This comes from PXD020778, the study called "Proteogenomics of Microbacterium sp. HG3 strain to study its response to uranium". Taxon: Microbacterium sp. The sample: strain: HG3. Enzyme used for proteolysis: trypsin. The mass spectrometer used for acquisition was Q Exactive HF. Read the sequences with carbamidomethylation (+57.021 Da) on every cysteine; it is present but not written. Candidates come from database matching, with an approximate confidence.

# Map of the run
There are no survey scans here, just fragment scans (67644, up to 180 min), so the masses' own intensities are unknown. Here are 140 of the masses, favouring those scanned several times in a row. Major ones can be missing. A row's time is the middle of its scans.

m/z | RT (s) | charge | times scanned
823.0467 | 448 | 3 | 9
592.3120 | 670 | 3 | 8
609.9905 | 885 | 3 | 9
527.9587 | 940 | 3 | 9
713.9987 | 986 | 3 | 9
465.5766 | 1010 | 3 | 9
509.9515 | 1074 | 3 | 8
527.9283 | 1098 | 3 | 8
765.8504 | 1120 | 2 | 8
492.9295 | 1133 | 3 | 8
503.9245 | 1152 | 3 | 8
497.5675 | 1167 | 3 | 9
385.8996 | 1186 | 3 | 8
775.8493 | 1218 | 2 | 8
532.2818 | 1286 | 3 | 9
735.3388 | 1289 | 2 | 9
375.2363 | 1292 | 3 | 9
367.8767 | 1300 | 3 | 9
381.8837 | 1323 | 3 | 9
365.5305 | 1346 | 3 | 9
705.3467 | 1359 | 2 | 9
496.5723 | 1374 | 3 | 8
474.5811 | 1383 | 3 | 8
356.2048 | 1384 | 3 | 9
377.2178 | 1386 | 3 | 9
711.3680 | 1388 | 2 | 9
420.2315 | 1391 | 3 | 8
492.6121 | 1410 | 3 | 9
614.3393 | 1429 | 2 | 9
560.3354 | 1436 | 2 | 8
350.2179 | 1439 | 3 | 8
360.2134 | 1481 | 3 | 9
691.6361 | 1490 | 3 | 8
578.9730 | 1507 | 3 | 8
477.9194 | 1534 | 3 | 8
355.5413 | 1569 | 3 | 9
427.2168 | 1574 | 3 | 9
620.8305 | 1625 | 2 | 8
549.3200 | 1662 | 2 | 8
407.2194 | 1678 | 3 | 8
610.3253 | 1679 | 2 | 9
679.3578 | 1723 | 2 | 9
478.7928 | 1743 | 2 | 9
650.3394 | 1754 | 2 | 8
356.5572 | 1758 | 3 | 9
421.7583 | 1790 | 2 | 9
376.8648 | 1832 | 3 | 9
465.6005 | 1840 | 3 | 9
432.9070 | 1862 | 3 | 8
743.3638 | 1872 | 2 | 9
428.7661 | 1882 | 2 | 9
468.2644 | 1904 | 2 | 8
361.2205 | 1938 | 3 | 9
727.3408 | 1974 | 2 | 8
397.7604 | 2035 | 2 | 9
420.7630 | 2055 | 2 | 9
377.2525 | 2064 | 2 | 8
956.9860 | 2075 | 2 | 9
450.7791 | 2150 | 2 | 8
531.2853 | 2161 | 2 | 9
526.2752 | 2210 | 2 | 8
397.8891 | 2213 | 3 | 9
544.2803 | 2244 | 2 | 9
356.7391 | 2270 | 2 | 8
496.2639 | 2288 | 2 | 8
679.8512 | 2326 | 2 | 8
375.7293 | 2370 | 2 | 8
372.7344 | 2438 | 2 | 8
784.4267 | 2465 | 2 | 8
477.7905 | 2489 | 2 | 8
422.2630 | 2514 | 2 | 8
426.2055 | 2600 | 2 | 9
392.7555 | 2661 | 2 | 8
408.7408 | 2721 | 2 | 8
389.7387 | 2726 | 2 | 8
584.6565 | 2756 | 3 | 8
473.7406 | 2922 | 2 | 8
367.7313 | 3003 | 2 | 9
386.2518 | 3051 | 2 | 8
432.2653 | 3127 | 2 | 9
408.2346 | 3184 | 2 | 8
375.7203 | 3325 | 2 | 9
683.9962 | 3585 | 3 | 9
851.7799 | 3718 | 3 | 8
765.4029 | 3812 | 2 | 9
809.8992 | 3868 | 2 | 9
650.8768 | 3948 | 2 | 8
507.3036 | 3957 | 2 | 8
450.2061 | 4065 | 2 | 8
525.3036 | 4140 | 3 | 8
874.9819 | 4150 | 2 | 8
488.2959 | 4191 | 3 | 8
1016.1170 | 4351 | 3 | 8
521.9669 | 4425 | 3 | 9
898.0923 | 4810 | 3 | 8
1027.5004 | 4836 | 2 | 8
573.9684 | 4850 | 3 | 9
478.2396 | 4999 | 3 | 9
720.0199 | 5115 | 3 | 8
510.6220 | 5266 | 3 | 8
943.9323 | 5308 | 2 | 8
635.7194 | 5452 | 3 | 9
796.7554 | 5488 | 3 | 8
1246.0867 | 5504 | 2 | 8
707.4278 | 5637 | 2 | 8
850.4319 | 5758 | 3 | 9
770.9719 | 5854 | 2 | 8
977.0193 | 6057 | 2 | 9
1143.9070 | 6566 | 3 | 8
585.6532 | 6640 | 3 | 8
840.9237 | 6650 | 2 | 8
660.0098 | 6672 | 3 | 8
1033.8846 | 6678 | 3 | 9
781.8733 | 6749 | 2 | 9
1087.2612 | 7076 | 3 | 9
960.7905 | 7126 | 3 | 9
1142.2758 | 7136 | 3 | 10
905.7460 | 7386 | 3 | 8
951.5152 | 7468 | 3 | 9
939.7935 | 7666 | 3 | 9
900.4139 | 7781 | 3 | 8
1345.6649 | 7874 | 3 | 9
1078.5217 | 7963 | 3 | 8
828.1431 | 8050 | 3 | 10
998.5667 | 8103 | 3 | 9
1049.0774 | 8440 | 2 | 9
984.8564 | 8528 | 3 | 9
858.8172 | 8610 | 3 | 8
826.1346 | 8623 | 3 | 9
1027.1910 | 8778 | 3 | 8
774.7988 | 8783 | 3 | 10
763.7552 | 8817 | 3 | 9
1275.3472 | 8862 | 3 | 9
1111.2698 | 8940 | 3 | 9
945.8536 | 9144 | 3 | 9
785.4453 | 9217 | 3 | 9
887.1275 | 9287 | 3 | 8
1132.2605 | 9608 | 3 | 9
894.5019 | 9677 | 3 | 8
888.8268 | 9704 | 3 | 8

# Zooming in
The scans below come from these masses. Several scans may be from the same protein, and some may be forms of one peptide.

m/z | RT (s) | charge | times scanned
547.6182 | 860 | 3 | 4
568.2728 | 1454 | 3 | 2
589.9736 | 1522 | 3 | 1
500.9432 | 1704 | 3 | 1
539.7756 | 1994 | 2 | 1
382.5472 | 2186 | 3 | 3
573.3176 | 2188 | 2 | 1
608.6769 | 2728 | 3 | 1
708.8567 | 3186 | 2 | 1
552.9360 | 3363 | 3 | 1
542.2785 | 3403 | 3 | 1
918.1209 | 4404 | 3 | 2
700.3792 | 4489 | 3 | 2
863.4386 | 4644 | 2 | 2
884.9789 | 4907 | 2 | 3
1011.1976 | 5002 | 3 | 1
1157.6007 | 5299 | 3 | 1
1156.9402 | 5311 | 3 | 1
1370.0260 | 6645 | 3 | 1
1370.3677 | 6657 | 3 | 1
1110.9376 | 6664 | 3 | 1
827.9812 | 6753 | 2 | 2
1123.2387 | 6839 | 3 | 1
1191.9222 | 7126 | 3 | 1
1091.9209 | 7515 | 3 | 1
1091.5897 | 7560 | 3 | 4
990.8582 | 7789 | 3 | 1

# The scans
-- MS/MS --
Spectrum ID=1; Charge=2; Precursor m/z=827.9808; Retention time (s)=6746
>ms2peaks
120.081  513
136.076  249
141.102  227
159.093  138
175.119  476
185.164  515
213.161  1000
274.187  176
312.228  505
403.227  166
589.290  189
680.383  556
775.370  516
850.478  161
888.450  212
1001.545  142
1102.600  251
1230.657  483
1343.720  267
ID: VLVLQTLLWADEVR
Confidence in the match: 0.99
Protein: Non-homologous end joining protein Ku (ku, A0A4Y4B3F3, Microbacterium maritypicum)
Fragment ions: 159.093 is imm W | 175.119 is y1 | 185.164 is a2 | 213.161 is b2 | 274.187 is y2 | 312.228 is b3 | 403.227 is y3 | 589.290 is y5 | 775.370 is y6 | 888.450 is y7 | 1001.545 is y8 | 1102.600 is y9 | 1230.657 is y10 | 1343.720 is y11

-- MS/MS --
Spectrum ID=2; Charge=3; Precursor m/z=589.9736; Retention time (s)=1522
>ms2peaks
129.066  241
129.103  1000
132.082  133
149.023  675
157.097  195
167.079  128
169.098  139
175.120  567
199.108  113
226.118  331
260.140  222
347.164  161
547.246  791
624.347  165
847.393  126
ID: GVNKPGAPSLSNVAEGDR
Confidence in the match: 0.90
Protein: a variant or close relative of Fibronectin type III (MLI01_16140, A0A4Y4B7G3, Microbacterium maritypicum)
Fragment ions: 129.066 is internal GA | 129.103 is a2 | 157.097 is b2 | 169.098 is internal AP | 175.120 is y1 | 226.118 is internal PGA | 347.164 is y3 | 547.246 is y5 | 624.347 is b7 | 847.393 is y8

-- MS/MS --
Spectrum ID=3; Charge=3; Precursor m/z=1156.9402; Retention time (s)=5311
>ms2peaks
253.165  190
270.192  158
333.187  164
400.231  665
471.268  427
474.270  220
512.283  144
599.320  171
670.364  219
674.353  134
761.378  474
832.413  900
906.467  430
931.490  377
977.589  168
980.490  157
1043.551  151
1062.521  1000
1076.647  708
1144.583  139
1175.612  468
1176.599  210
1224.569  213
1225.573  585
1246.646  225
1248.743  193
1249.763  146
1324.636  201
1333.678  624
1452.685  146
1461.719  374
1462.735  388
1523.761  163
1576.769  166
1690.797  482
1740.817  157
ID: LRPVVAGGQVVTAGNSSALNDGASAIMVASAEAVER with an M+1 precursor
Confidence in the match: 0.85
Fragment ions: 253.165 is b2-NH3 | 270.192 is b2 | 474.270 is y4 | 674.353 is y6 | 761.378 is y7 | 832.413 is y8 | 931.490 is y9 | 977.589 is b10 | 1062.521 is y10 | 1076.647 is b11 | 1175.612 is y11 | 1246.646 is y12 | 1248.743 is b13 | 1333.678 is y13 | 1461.719 is y15 | 1462.735 is y15 isotope | 1576.769 is y16 | 1690.797 is y17

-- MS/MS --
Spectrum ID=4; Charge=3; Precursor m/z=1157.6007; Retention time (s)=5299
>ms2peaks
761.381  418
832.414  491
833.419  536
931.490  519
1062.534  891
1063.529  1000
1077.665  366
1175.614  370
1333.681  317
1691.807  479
ID: LRPVVAGGQVVTAGNSSALN(deam)DGASAIMVASAEAVER with an M+2 precursor
Confidence in the match: 0.40
Lower-ranked matches: LRPVVAGGQVVTAGN(deam)SSALNDGASAIMVASAEAVER with an M+2 precursor (confidence 0.10); LRPVVAGGQVVTAGNSSALNDGASAIMVASAEAVER with an M+3 precursor (confidence 0.05)
A deamidated peptide is hard to tell from a heavier isotope of the unmodified one.
Fragment ions under the best match: 761.381 is y7 | 832.414 is y8 | 833.419 is y8 isotope | 931.490 is y9 | 1062.534 is y10 | 1063.529 is y10 isotope | 1175.614 is y11 | 1333.681 is y13 | 1691.807 is y17

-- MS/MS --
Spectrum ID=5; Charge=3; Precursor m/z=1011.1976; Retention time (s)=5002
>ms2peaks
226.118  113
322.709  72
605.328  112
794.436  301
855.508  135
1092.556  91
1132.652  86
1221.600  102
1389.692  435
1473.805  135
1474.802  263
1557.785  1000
ID: TLLEHVTPQLGAAAAPAPAESSALESLTER with an M+1 precursor
Confidence in the match: 0.60
Fragment ions: 226.118 is internal PQ | 605.328 is y5 | 794.436 is b7 | 1092.556 is y10 | 1132.652 is b10 | 1221.600 is y11 | 1389.692 is y13 | 1473.805 is b15 | 1474.802 is b15 isotope | 1557.785 is y15

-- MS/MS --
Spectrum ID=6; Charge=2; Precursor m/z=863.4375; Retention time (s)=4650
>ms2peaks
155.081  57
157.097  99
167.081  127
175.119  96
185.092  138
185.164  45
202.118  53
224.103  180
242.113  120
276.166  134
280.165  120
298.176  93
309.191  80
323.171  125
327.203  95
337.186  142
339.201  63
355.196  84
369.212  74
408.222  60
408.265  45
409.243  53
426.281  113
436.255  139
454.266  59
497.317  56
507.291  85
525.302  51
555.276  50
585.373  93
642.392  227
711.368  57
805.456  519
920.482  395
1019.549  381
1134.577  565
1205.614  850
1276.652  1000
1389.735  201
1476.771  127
ID: no peptide assigned

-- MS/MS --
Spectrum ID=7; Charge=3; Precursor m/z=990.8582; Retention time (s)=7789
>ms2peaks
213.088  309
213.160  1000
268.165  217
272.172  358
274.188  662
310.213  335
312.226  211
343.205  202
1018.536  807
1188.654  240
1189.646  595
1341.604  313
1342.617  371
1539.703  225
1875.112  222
ID: VLVLQ(deam)TLLWADEVREAAFPALDEDVR with an M+1 precursor
Confidence in the match: 0.35
Lower-ranked matches: VLVLQTLLWADEVREAAFPALDEDVR with an M+2 precursor (confidence 0.25)
A deamidated peptide is hard to tell from a heavier isotope of the unmodified one.
Protein: Non-homologous end joining protein Ku (ku, A0A4Y4B3F3, Microbacterium maritypicum), if the peptide is right
Fragment ions under the best match: 213.160 is b2 | 274.188 is y2 | 312.226 is b3

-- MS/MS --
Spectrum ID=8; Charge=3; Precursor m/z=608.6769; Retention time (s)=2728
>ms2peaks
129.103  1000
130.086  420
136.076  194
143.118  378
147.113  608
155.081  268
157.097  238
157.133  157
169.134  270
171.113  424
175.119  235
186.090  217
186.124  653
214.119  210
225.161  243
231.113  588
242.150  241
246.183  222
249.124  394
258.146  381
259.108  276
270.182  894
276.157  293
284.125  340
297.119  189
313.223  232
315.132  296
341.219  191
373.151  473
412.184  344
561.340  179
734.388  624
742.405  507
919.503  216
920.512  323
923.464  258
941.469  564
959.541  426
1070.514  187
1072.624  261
ID: VGIAPGEQINQRPFAVK
Confidence in the match: 0.99
Protein: Fibronectin type III (MLI01_16140, A0A4Y4B7G3, Microbacterium maritypicum)
Fragment ions: 129.103 is a2 | 130.086 is y1-NH3 | 147.113 is y1 | 157.097 is b2 | 242.150 is internal GIA | 246.183 is y2 | 270.182 is b3 | 284.125 is internal PGE | 297.119 is internal GEQ-H2O | 313.223 is a4 | 315.132 is internal GEQ | 341.219 is b4 | 412.184 is internal PGEQ | 561.340 is y5 | 734.388 is b8-H2O | 742.405 is y13 2+ | 959.541 is y8 | 1072.624 is y9

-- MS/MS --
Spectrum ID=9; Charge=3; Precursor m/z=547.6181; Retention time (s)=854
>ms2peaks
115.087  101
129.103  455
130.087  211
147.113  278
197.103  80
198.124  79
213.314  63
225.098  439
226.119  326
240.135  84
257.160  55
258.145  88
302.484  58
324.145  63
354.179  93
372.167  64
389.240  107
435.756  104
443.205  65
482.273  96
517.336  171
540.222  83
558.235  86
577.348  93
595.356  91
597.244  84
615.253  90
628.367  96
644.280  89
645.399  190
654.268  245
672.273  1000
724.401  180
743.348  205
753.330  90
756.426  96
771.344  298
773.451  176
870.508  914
ID: HSFADGGVPQQKLEK
Confidence in the match: 0.99
Fragment ions: 129.103 is y1-H2O | 130.087 is y1-NH3 | 147.113 is y1 | 197.103 is a2 | 198.124 is internal PQ-CO | 225.098 is b2 | 226.119 is internal PQ | 257.160 is internal QK | 258.145 is y2-H2O | 354.179 is internal PQQ | 372.167 is b3 | 389.240 is y3 | 435.756 is y7 2+ | 443.205 is b4 | 482.273 is internal PQQK | 517.336 is y4 | 540.222 is b5-H2O | 558.235 is b5 | 595.356 is internal PQQKL | 597.244 is b6-H2O | 615.253 is b6 | 628.367 is y5-NH3 | 644.280 is a7 | 645.399 is y5 | 654.268 is b7-H2O | 672.273 is b7 | 724.401 is internal PQQKLE | 743.348 is a8 | 753.330 is b8-H2O | 756.426 is y6-NH3 | 771.344 is b8 | 773.451 is y6 | 870.508 is y7

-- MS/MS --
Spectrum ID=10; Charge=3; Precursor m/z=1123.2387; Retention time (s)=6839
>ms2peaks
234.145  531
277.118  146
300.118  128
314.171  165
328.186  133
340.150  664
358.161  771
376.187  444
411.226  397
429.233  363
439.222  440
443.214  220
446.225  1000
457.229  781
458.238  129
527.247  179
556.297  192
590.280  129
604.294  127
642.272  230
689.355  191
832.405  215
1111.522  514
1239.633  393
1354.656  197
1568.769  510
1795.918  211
ID: EIDVVEFVPSDQVDLLTLDKPYYLEPDSK with an M+1 precursor
Confidence in the match: 0.90
Protein: Non-homologous end joining protein Ku (ku, A0A4Y4B3F3, Microbacterium maritypicum)
Fragment ions: 234.145 is y2 | 277.118 is internal EF | 300.118 is internal PSD | 314.171 is internal DVV | 328.186 is internal IDV | 340.150 is b3-H2O | 358.161 is b3 | 376.187 is internal VEF | 429.233 is a4 | 439.222 is b4-H2O | 443.214 is internal DVVE | 446.225 is y4 | 457.229 is b4 | 527.247 is internal PSDQV | 556.297 is b5 | 642.272 is internal PSDQVD | 832.405 is b7 | 1111.522 is y9 | 1239.633 is y10 | 1354.656 is y11 | 1568.769 is y13

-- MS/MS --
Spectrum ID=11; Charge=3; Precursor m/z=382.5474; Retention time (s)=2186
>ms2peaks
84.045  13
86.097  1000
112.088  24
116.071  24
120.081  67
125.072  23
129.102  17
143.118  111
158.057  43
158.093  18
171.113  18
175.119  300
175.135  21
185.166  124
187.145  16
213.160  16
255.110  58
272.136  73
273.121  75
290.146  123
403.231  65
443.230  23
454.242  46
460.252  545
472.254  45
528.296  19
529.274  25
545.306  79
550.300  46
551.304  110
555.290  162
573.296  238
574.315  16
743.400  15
ID: DRLSTLGLDR
Confidence in the match: 0.99
Fragment ions: 86.097 is imm L/I | 112.088 is imm R-NH3 | 143.118 is internal LG-CO | 158.093 is y1-NH3 | 171.113 is internal LG | 175.119 is y1 | 255.110 is b2-NH3 | 272.136 is b2 | 273.121 is y2-NH3 | 290.146 is y2 | 403.231 is y3 | 443.230 is y4-NH3 | 454.242 is b4-H2O | 460.252 is y4 | 472.254 is b4 | 545.306 is a5 | 555.290 is b5-H2O | 573.296 is b5 | 743.400 is b7

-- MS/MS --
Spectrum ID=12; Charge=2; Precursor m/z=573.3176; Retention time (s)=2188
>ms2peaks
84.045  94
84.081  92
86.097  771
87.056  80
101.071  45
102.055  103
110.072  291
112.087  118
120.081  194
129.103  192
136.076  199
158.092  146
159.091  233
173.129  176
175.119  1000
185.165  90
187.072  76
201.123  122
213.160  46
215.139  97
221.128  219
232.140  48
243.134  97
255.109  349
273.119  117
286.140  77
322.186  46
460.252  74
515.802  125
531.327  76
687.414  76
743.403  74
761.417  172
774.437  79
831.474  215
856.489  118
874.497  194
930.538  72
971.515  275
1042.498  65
The same neutral mass as scan 11, at another charge and at about the same time. Recurring here: scan 11's b7, y1 and y4.
ID: DRLSTLGLDR
Confidence in the match: 0.99
Fragment ions: 86.097 is imm L/I | 112.087 is imm R-NH3 | 158.092 is y1-NH3 | 173.129 is internal LS-CO | 175.119 is y1 | 201.123 is internal LS | 215.139 is internal TL | 255.109 is b2-NH3 | 273.119 is y2-NH3 | 286.140 is internal GLD | 460.252 is y4 | 515.802 is y9 2+ | 743.403 is b7 | 761.417 is y7 | 856.489 is b8 | 874.497 is y8 | 971.515 is b9

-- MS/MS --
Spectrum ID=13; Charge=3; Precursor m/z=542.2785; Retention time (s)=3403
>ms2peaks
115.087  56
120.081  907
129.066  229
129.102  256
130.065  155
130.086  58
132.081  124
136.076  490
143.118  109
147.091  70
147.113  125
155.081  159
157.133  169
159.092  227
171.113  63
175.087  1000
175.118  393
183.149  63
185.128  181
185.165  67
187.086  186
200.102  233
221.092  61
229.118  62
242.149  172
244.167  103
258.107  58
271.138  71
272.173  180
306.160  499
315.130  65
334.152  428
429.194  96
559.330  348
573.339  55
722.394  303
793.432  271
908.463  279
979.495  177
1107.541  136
ID: FWLAGAADAYGQAKR
Confidence in the match: 0.99
Fragment ions: 120.081 is imm F | 129.066 is internal AG | 136.076 is imm Y | 157.133 is internal LA-CO | 159.092 is imm W | 175.118 is y1 | 185.128 is internal LA | 200.102 is internal QA | 221.092 is internal YG | 242.149 is internal LAG | 258.107 is internal AAD | 271.138 is internal AGAA | 306.160 is a2 | 315.130 is internal GAAD | 334.152 is b2 | 559.330 is y5 | 722.394 is y6 | 793.432 is y7 | 908.463 is y8 | 979.495 is y9 | 1107.541 is y11

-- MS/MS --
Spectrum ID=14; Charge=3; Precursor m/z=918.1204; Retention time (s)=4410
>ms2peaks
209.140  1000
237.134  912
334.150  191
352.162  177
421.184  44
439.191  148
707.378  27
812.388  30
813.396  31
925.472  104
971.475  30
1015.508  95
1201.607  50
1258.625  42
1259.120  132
ID: HVDSPLYLPSDDERIPQQAVWMR
Confidence in the match: 0.90
Fragment ions: 209.140 is a2 | 237.134 is b2 | 334.150 is b3-H2O | 352.162 is b3 | 421.184 is b4-H2O | 439.191 is b4 | 707.378 is y11 2+ | 812.388 is b7 | 813.396 is y13-H2O 2+ | 925.472 is b8 | 1015.508 is y8 | 1258.625 is y21 2+

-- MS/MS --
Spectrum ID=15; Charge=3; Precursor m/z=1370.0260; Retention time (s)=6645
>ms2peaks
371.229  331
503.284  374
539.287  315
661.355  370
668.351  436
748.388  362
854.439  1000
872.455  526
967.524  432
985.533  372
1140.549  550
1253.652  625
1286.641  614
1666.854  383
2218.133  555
ID: GTVLWDSLIATDPIPSSHPTPAADDLAIIQYTSGTTGTPK
Confidence in the match: 0.90
Fragment ions: 371.229 is b4 | 503.284 is y5 | 661.355 is y7 | 748.388 is y8 | 854.439 is b8-H2O | 872.455 is b8 | 967.524 is b9-H2O | 985.533 is b9 | 1140.549 is y11 | 1253.652 is y12 | 1666.854 is b16 | 2218.133 is y22

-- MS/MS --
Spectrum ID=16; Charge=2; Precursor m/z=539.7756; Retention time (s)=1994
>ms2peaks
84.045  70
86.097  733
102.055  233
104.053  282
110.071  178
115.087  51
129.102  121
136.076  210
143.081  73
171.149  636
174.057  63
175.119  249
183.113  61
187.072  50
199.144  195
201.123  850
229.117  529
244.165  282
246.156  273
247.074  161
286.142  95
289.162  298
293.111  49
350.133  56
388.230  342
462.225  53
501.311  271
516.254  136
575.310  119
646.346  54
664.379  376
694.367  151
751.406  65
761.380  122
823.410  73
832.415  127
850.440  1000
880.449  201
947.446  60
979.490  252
ID: VEGEYLVGGR
Confidence in the match: 0.90
Fragment ions: 84.045 is imm E-H2O | 86.097 is imm L/I | 102.055 is imm E | 136.076 is imm Y | 175.119 is y1 | 187.072 is internal EG | 201.123 is a2 | 229.117 is b2 | 286.142 is b3 | 289.162 is y3 | 293.111 is internal EY | 350.133 is internal GEY | 388.230 is y4 | 501.311 is y5 | 664.379 is y6 | 850.440 is y8 | 979.490 is y9

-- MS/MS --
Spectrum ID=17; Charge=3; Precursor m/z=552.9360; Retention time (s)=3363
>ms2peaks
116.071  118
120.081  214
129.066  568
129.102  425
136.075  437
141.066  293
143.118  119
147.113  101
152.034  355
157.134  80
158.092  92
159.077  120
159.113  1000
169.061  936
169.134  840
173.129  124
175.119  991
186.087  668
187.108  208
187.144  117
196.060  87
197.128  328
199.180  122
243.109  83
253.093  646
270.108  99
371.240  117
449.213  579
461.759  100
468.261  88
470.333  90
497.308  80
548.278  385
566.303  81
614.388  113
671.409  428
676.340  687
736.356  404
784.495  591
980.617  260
ID: GQGTEFDSLREYVR
Confidence in the match: 0.90
Protein: DUF58 domain-containing protein (NMQ05_11325, A0ACD4B2U5, Microbacterium maritypicum)
Fragment ions: 120.081 is imm F | 136.075 is imm Y | 158.092 is a2 | 169.061 is b2-NH3 | 175.119 is y1 | 186.087 is b2 | 243.109 is b3 | 461.759 is y7 2+ | 548.278 is y4-H2O | 736.356 is y12 2+
Further peaks fit a co-eluting peptide: HDPVVQPVLGSGPILK (3+, m/z 552.65): 147.113 is y1 | 253.093 is b2 | 449.213 is b4 | 470.333 is y4 | 614.388 is y6 | 671.409 is y7 | 676.340 is b6 | 784.495 is y8 | 980.617 is y10

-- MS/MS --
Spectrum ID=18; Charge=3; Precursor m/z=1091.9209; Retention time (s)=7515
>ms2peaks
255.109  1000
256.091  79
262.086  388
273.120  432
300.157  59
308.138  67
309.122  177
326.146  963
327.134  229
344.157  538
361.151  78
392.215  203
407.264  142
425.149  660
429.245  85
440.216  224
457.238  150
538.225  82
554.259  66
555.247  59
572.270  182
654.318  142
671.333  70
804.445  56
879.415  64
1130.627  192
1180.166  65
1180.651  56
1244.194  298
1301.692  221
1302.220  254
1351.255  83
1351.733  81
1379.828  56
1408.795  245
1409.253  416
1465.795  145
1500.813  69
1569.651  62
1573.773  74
ID: NGTAIDVDGAVSIAEEIGYPVLVRPSFVLGGR with an M+2 precursor
Confidence in the match: 0.60
Fragment ions: 255.109 is b3-H2O | 256.091 is b3-NH3 | 273.120 is b3 | 300.157 is internal AID | 326.146 is b4-H2O | 327.134 is b4-NH3 | 344.157 is b4 | 429.245 is a5 | 440.216 is b5-NH3 | 457.238 is b5 | 554.259 is b6-H2O | 555.247 is b6-NH3 | 572.270 is b6 | 654.318 is b7-NH3 | 671.333 is b7 | 1379.828 is y13-NH3

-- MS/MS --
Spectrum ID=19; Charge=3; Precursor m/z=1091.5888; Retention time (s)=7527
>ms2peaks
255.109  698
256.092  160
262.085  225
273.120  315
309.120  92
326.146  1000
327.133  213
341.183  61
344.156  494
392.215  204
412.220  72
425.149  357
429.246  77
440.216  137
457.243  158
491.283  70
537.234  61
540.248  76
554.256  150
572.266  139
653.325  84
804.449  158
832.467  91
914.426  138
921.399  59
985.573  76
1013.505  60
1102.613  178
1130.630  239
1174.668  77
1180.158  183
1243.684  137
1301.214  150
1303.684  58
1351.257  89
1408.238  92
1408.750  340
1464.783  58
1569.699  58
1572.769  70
ID: NGTAIDVDGAVSIAEEIGYPVLVRPSFVLGGR with an M+1 precursor
Confidence in the match: 0.90
Fragment ions: 255.109 is b3-H2O | 256.092 is b3-NH3 | 273.120 is b3 | 326.146 is b4-H2O | 327.133 is b4-NH3 | 344.156 is b4 | 429.246 is a5 | 440.216 is b5-NH3 | 457.243 is b5 | 554.256 is b6-H2O | 572.266 is b6 | 653.325 is b7-H2O | 832.467 is y8 | 914.426 is b10 | 1013.505 is b11 | 1243.684 is y24 2+ | 1301.214 is y25 2+ | 1303.684 is b26-H2O 2+ | 1408.238 is y27 2+ | 1408.750 is y27 2+ isotope | 1464.783 is y28 2+

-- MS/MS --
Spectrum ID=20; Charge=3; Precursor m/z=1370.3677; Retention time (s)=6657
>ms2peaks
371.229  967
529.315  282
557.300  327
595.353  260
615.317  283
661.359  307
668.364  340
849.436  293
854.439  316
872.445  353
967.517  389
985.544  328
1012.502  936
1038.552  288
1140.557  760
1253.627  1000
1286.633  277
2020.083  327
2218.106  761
ID: GTVLWDSLIATDPIPSSHPTPAADDLAIIQYTSGTTGTPK with an M+1 precursor
Confidence in the match: 0.90
Fragment ions: 371.229 is b4 | 529.315 is a5 | 557.300 is b5 | 661.359 is y7 | 849.436 is y9 | 854.439 is b8-H2O | 872.445 is b8 | 967.517 is b9-H2O | 985.544 is b9 | 1012.502 is y10 | 1038.552 is b10-H2O | 1140.557 is y11 | 1253.627 is y12 | 2218.106 is y22

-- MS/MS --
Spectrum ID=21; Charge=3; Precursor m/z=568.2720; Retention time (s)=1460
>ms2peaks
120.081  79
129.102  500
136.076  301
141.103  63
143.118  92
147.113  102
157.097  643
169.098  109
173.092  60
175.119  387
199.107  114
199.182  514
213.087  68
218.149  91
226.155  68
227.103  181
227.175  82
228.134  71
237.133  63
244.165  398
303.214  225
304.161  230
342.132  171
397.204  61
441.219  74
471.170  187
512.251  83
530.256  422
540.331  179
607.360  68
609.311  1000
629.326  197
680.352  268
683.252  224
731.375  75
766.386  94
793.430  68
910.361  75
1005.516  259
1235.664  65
ID: VGAPEDEPDLAPAHER
Confidence in the match: 0.99
Fragment ions: 129.102 is a2 | 141.103 is internal AP-CO | 157.097 is b2 | 169.098 is internal AP | 175.119 is y1 | 199.107 is internal PE-CO | 213.087 is internal PD | 227.103 is internal PE | 228.134 is b3 | 304.161 is y2 | 342.132 is internal PED | 441.219 is y3 | 471.170 is internal PEDE | 512.251 is y4 | 609.311 is y5 | 680.352 is y6 | 683.252 is internal PEDEPD | 793.430 is y7 | 1005.516 is y9

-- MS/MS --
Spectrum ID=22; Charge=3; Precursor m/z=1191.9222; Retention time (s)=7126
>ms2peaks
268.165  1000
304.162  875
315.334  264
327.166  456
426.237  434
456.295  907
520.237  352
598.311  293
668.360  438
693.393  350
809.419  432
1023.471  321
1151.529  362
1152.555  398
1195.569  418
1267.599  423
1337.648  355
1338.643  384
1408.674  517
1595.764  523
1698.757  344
ID: GTPAVTAIDPVTGADADQLLAWAAAAEADSEHPLAR with an M+2 precursor
Confidence in the match: 0.30
Lower-ranked matches: GTPAVTAIDPVTGADADQ(deam)LLAWAAAAEADSEHPLAR with an M+1 precursor (confidence 0.30)
A deamidated peptide is hard to tell from a heavier isotope of the unmodified one.
Fragment ions under the best match: 268.165 is internal PAV | 327.166 is b4 | 426.237 is b5 | 456.295 is y4 | 598.311 is b7 | 693.393 is b8-H2O | 809.419 is y7 | 1152.555 is y22-NH3 2+ | 1195.569 is y11 | 1337.648 is y13 | 1338.643 is y13 isotope | 1408.674 is y14

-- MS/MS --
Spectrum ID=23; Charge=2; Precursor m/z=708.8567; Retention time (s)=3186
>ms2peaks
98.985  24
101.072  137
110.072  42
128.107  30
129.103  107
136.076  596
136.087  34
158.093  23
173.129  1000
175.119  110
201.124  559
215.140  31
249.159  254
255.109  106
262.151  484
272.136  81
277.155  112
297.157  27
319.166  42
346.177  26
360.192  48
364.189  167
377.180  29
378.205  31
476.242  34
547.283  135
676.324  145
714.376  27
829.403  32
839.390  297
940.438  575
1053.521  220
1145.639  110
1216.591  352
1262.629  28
ID: TVYLTYEAVDSR
Confidence in the match: 0.99
Protein: Fibronectin type III (MLI01_16140, A0A4Y4B7G3, Microbacterium maritypicum)
Fragment ions: 136.076 is imm Y | 158.093 is y1-NH3 | 173.129 is a2 | 175.119 is y1 | 201.124 is b2 | 215.140 is internal LT | 249.159 is internal YL-CO | 262.151 is y2 | 277.155 is internal YL | 346.177 is b3-H2O | 360.192 is internal YLT-H2O | 364.189 is b3 | 377.180 is y3 | 378.205 is internal YLT | 476.242 is y4 | 547.283 is y5 | 676.324 is y6 | 839.390 is y7 | 940.438 is y8 | 1053.521 is y9 | 1216.591 is y10

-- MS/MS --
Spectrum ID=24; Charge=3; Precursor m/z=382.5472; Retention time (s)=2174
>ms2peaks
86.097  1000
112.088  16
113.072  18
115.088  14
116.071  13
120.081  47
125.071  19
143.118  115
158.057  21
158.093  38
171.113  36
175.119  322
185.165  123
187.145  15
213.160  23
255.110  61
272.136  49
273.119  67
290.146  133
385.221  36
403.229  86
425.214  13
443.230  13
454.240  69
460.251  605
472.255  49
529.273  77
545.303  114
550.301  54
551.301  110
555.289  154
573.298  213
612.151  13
The same precursor as scan 11 and at about the same time. Recurring here: scan 11's b2, b4, b5, y1, y2, y3 and y4.
ID: DRLSTLGLDR
Confidence in the match: 0.99
Fragment ions: 86.097 is imm L/I | 112.088 is imm R-NH3 | 143.118 is internal LG-CO | 158.093 is y1-NH3 | 171.113 is internal LG | 175.119 is y1 | 255.110 is b2-NH3 | 272.136 is b2 | 273.119 is y2-NH3 | 290.146 is y2 | 385.221 is b3 | 403.229 is y3 | 443.230 is y4-NH3 | 454.240 is b4-H2O | 460.251 is y4 | 472.255 is b4 | 545.303 is a5 | 555.289 is b5-H2O | 573.298 is b5

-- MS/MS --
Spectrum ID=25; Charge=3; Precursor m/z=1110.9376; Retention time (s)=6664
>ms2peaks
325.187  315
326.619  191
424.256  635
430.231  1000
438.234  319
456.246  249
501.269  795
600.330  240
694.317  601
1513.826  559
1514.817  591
ID: TATLSIPINVLPPENQQPVFTGAEVIVAPGEK with an M+1 precursor
Confidence in the match: 0.35
Lower-ranked matches: TATLSIPIN(deam)VLPPENQQPVFTGAEVIVAPGEK (confidence 0.10); TATLSIPINVLPPEN(deam)QQPVFTGAEVIVAPGEK (confidence 0.10)
A deamidated peptide is hard to tell from a heavier isotope of the unmodified one.
Protein: Fibronectin type III (MLI01_16140, A0A4Y4B7G3, Microbacterium maritypicum), if the peptide is right
Fragment ions under the best match: 325.187 is internal PIN | 424.256 is internal PINV | 430.231 is y4 | 456.246 is b5-H2O | 501.269 is y5 | 600.330 is y6 | 694.317 is internal PPENQQ | 1513.826 is y15 | 1514.817 is y15 isotope

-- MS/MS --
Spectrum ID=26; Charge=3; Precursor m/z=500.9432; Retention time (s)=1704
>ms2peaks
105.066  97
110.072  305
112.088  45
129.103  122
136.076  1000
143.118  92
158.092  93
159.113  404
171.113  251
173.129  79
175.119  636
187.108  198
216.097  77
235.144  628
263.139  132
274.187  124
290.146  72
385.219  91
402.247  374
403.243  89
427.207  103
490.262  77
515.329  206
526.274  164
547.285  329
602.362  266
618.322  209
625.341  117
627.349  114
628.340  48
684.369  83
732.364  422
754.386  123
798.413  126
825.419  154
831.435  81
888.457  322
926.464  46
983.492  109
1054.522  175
ID: LRELDGNTSIQVR
Confidence in the match: 0.80
Lower-ranked matches: LRELDGNTSLQVR (confidence 0.15)
The I/L forms fit the peaks equally well.
Protein: DUF58 domain-containing protein (NMQ05_11325, A0ACD4B2U5, Microbacterium maritypicum)
Fragment ions under the best match: 112.088 is imm R-NH3 | 158.092 is y1-NH3 | 175.119 is y1 | 274.187 is y2 | 385.219 is y3-NH3 | 402.247 is y3 | 515.329 is y4 | 602.362 is y5 | 627.349 is b5 | 684.369 is b6 | 798.413 is b7

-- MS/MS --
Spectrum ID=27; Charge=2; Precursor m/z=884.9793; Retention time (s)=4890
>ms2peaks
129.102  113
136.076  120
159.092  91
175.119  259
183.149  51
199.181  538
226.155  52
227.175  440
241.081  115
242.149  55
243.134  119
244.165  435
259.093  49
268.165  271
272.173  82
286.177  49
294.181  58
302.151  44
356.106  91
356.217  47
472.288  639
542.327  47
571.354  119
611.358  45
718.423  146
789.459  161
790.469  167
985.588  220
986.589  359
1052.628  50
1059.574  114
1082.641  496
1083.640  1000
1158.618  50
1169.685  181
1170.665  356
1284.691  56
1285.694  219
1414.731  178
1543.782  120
ID: LLEEDSPPVAFVPTVR
Confidence in the match: 0.99
Fragment ions: 175.119 is y1 | 199.181 is a2 | 227.175 is b2 | 241.081 is internal EE-H2O | 243.134 is internal LE | 259.093 is internal EE | 268.165 is internal PVA | 294.181 is internal PPV | 356.217 is b3 | 472.288 is y4 | 571.354 is y5 | 611.358 is internal PPVAFV | 718.423 is y6 | 789.459 is y7 | 985.588 is y9 | 1082.641 is y10 | 1284.691 is y12

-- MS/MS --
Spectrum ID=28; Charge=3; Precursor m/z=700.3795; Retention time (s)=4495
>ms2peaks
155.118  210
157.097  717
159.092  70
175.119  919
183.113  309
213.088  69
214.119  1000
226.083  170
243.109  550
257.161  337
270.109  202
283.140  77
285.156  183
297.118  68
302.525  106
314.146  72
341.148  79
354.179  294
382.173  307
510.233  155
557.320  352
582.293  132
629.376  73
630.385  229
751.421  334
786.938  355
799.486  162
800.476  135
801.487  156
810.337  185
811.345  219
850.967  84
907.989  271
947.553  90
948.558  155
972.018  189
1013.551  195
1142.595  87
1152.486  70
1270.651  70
ID: GVGANQATLQEGLFRPWVR
Confidence in the match: 0.90
Fragment ions: 157.097 is b2 | 159.092 is imm W | 175.119 is y1 | 214.119 is b3 | 243.109 is internal NQ | 257.161 is y2-NH3 | 285.156 is b4 | 314.146 is internal ANQ | 382.173 is b5-NH3 | 510.233 is b6-NH3 | 557.320 is y4 | 751.421 is y12 2+ | 786.938 is y13 2+ | 850.967 is y14 2+ | 907.989 is y15 2+ | 972.018 is y17 2+

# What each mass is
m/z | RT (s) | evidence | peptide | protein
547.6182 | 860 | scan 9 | HSFADGGVPQQKLEK | -
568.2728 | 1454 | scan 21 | VGAPEDEPDLAPAHER | -
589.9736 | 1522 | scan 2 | GVNKPGAPSLSNVAEGDR | a variant or close relative of Fibronectin type III (A0A4Y4B7G3)
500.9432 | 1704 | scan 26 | LRELDGNTSIQVR (I or L uncertain) | DUF58 domain-containing protein (A0ACD4B2U5)
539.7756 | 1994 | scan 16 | VEGEYLVGGR | -
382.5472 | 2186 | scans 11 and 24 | DRLSTLGLDR | -
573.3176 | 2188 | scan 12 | DRLSTLGLDR | -
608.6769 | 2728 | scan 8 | VGIAPGEQINQRPFAVK | Fibronectin type III (A0A4Y4B7G3)
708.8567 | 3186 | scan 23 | TVYLTYEAVDSR | Fibronectin type III (A0A4Y4B7G3)
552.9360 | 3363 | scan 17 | GQGTEFDSLREYVR | DUF58 domain-containing protein (A0ACD4B2U5)
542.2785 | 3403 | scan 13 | FWLAGAADAYGQAKR | -
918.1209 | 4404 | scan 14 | HVDSPLYLPSDDERIPQQAVWMR | -
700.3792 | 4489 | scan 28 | GVGANQATLQEGLFRPWVR | -
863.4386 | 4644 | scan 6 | unassigned | -
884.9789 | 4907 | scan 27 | LLEEDSPPVAFVPTVR | -
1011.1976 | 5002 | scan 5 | TLLEHVTPQLGAAAAPAPAESSALESLTER with an M+1 precursor (uncertain) | -
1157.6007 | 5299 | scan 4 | LRPVVAGGQVVTAGNSSALN(deam)DGASAIMVASAEAVER with an M+2 precursor (only a guess) | -
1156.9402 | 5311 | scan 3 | LRPVVAGGQVVTAGNSSALNDGASAIMVASAEAVER with an M+1 precursor | -
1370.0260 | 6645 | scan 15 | GTVLWDSLIATDPIPSSHPTPAADDLAIIQYTSGTTGTPK | -
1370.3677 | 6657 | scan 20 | GTVLWDSLIATDPIPSSHPTPAADDLAIIQYTSGTTGTPK with an M+1 precursor | -
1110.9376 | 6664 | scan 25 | TATLSIPINVLPPENQQPVFTGAEVIVAPGEK with an M+1 precursor (only a guess) | Fibronectin type III (A0A4Y4B7G3), if the peptide is right
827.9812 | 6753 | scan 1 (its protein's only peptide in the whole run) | VLVLQTLLWADEVR | Non-homologous end joining protein Ku (A0A4Y4B3F3) (rests on one peptide)
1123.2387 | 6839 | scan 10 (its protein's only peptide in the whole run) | EIDVVEFVPSDQVDLLTLDKPYYLEPDSK with an M+1 precursor | Non-homologous end joining protein Ku (A0A4Y4B3F3) (rests on one peptide)
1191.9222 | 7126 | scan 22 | GTPAVTAIDPVTGADADQLLAWAAAAEADSEHPLAR with an M+2 precursor (only a guess) | -
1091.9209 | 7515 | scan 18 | NGTAIDVDGAVSIAEEIGYPVLVRPSFVLGGR with an M+2 precursor (uncertain) | -
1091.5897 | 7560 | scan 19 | NGTAIDVDGAVSIAEEIGYPVLVRPSFVLGGR with an M+1 precursor | -
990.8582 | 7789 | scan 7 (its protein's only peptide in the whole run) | VLVLQ(deam)TLLWADEVREAAFPALDEDVR with an M+1 precursor (only a guess) | Non-homologous end joining protein Ku (A0A4Y4B3F3), if the peptide is right (rests on one peptide)

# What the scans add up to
- Scans 1 and 10: 2 peptides of Non-homologous end joining protein Ku (ku, A0A4Y4B3F3, Microbacterium maritypicum). These scans cover residues 93-121 and 161-174 of its 274 residues. Scan 7 may belong here too.
- Scans 2, 8 and 23: 3 peptides of Fibronectin type III (MLI01_16140, A0A4Y4B7G3, Microbacterium maritypicum) or of its close relatives. Scan 25 may belong here too.
- Scans 17 and 26: 2 peptides of DUF58 domain-containing protein (NMQ05_11325, A0ACD4B2U5, Microbacterium maritypicum). These scans cover residues 176-202 of its 435 residues.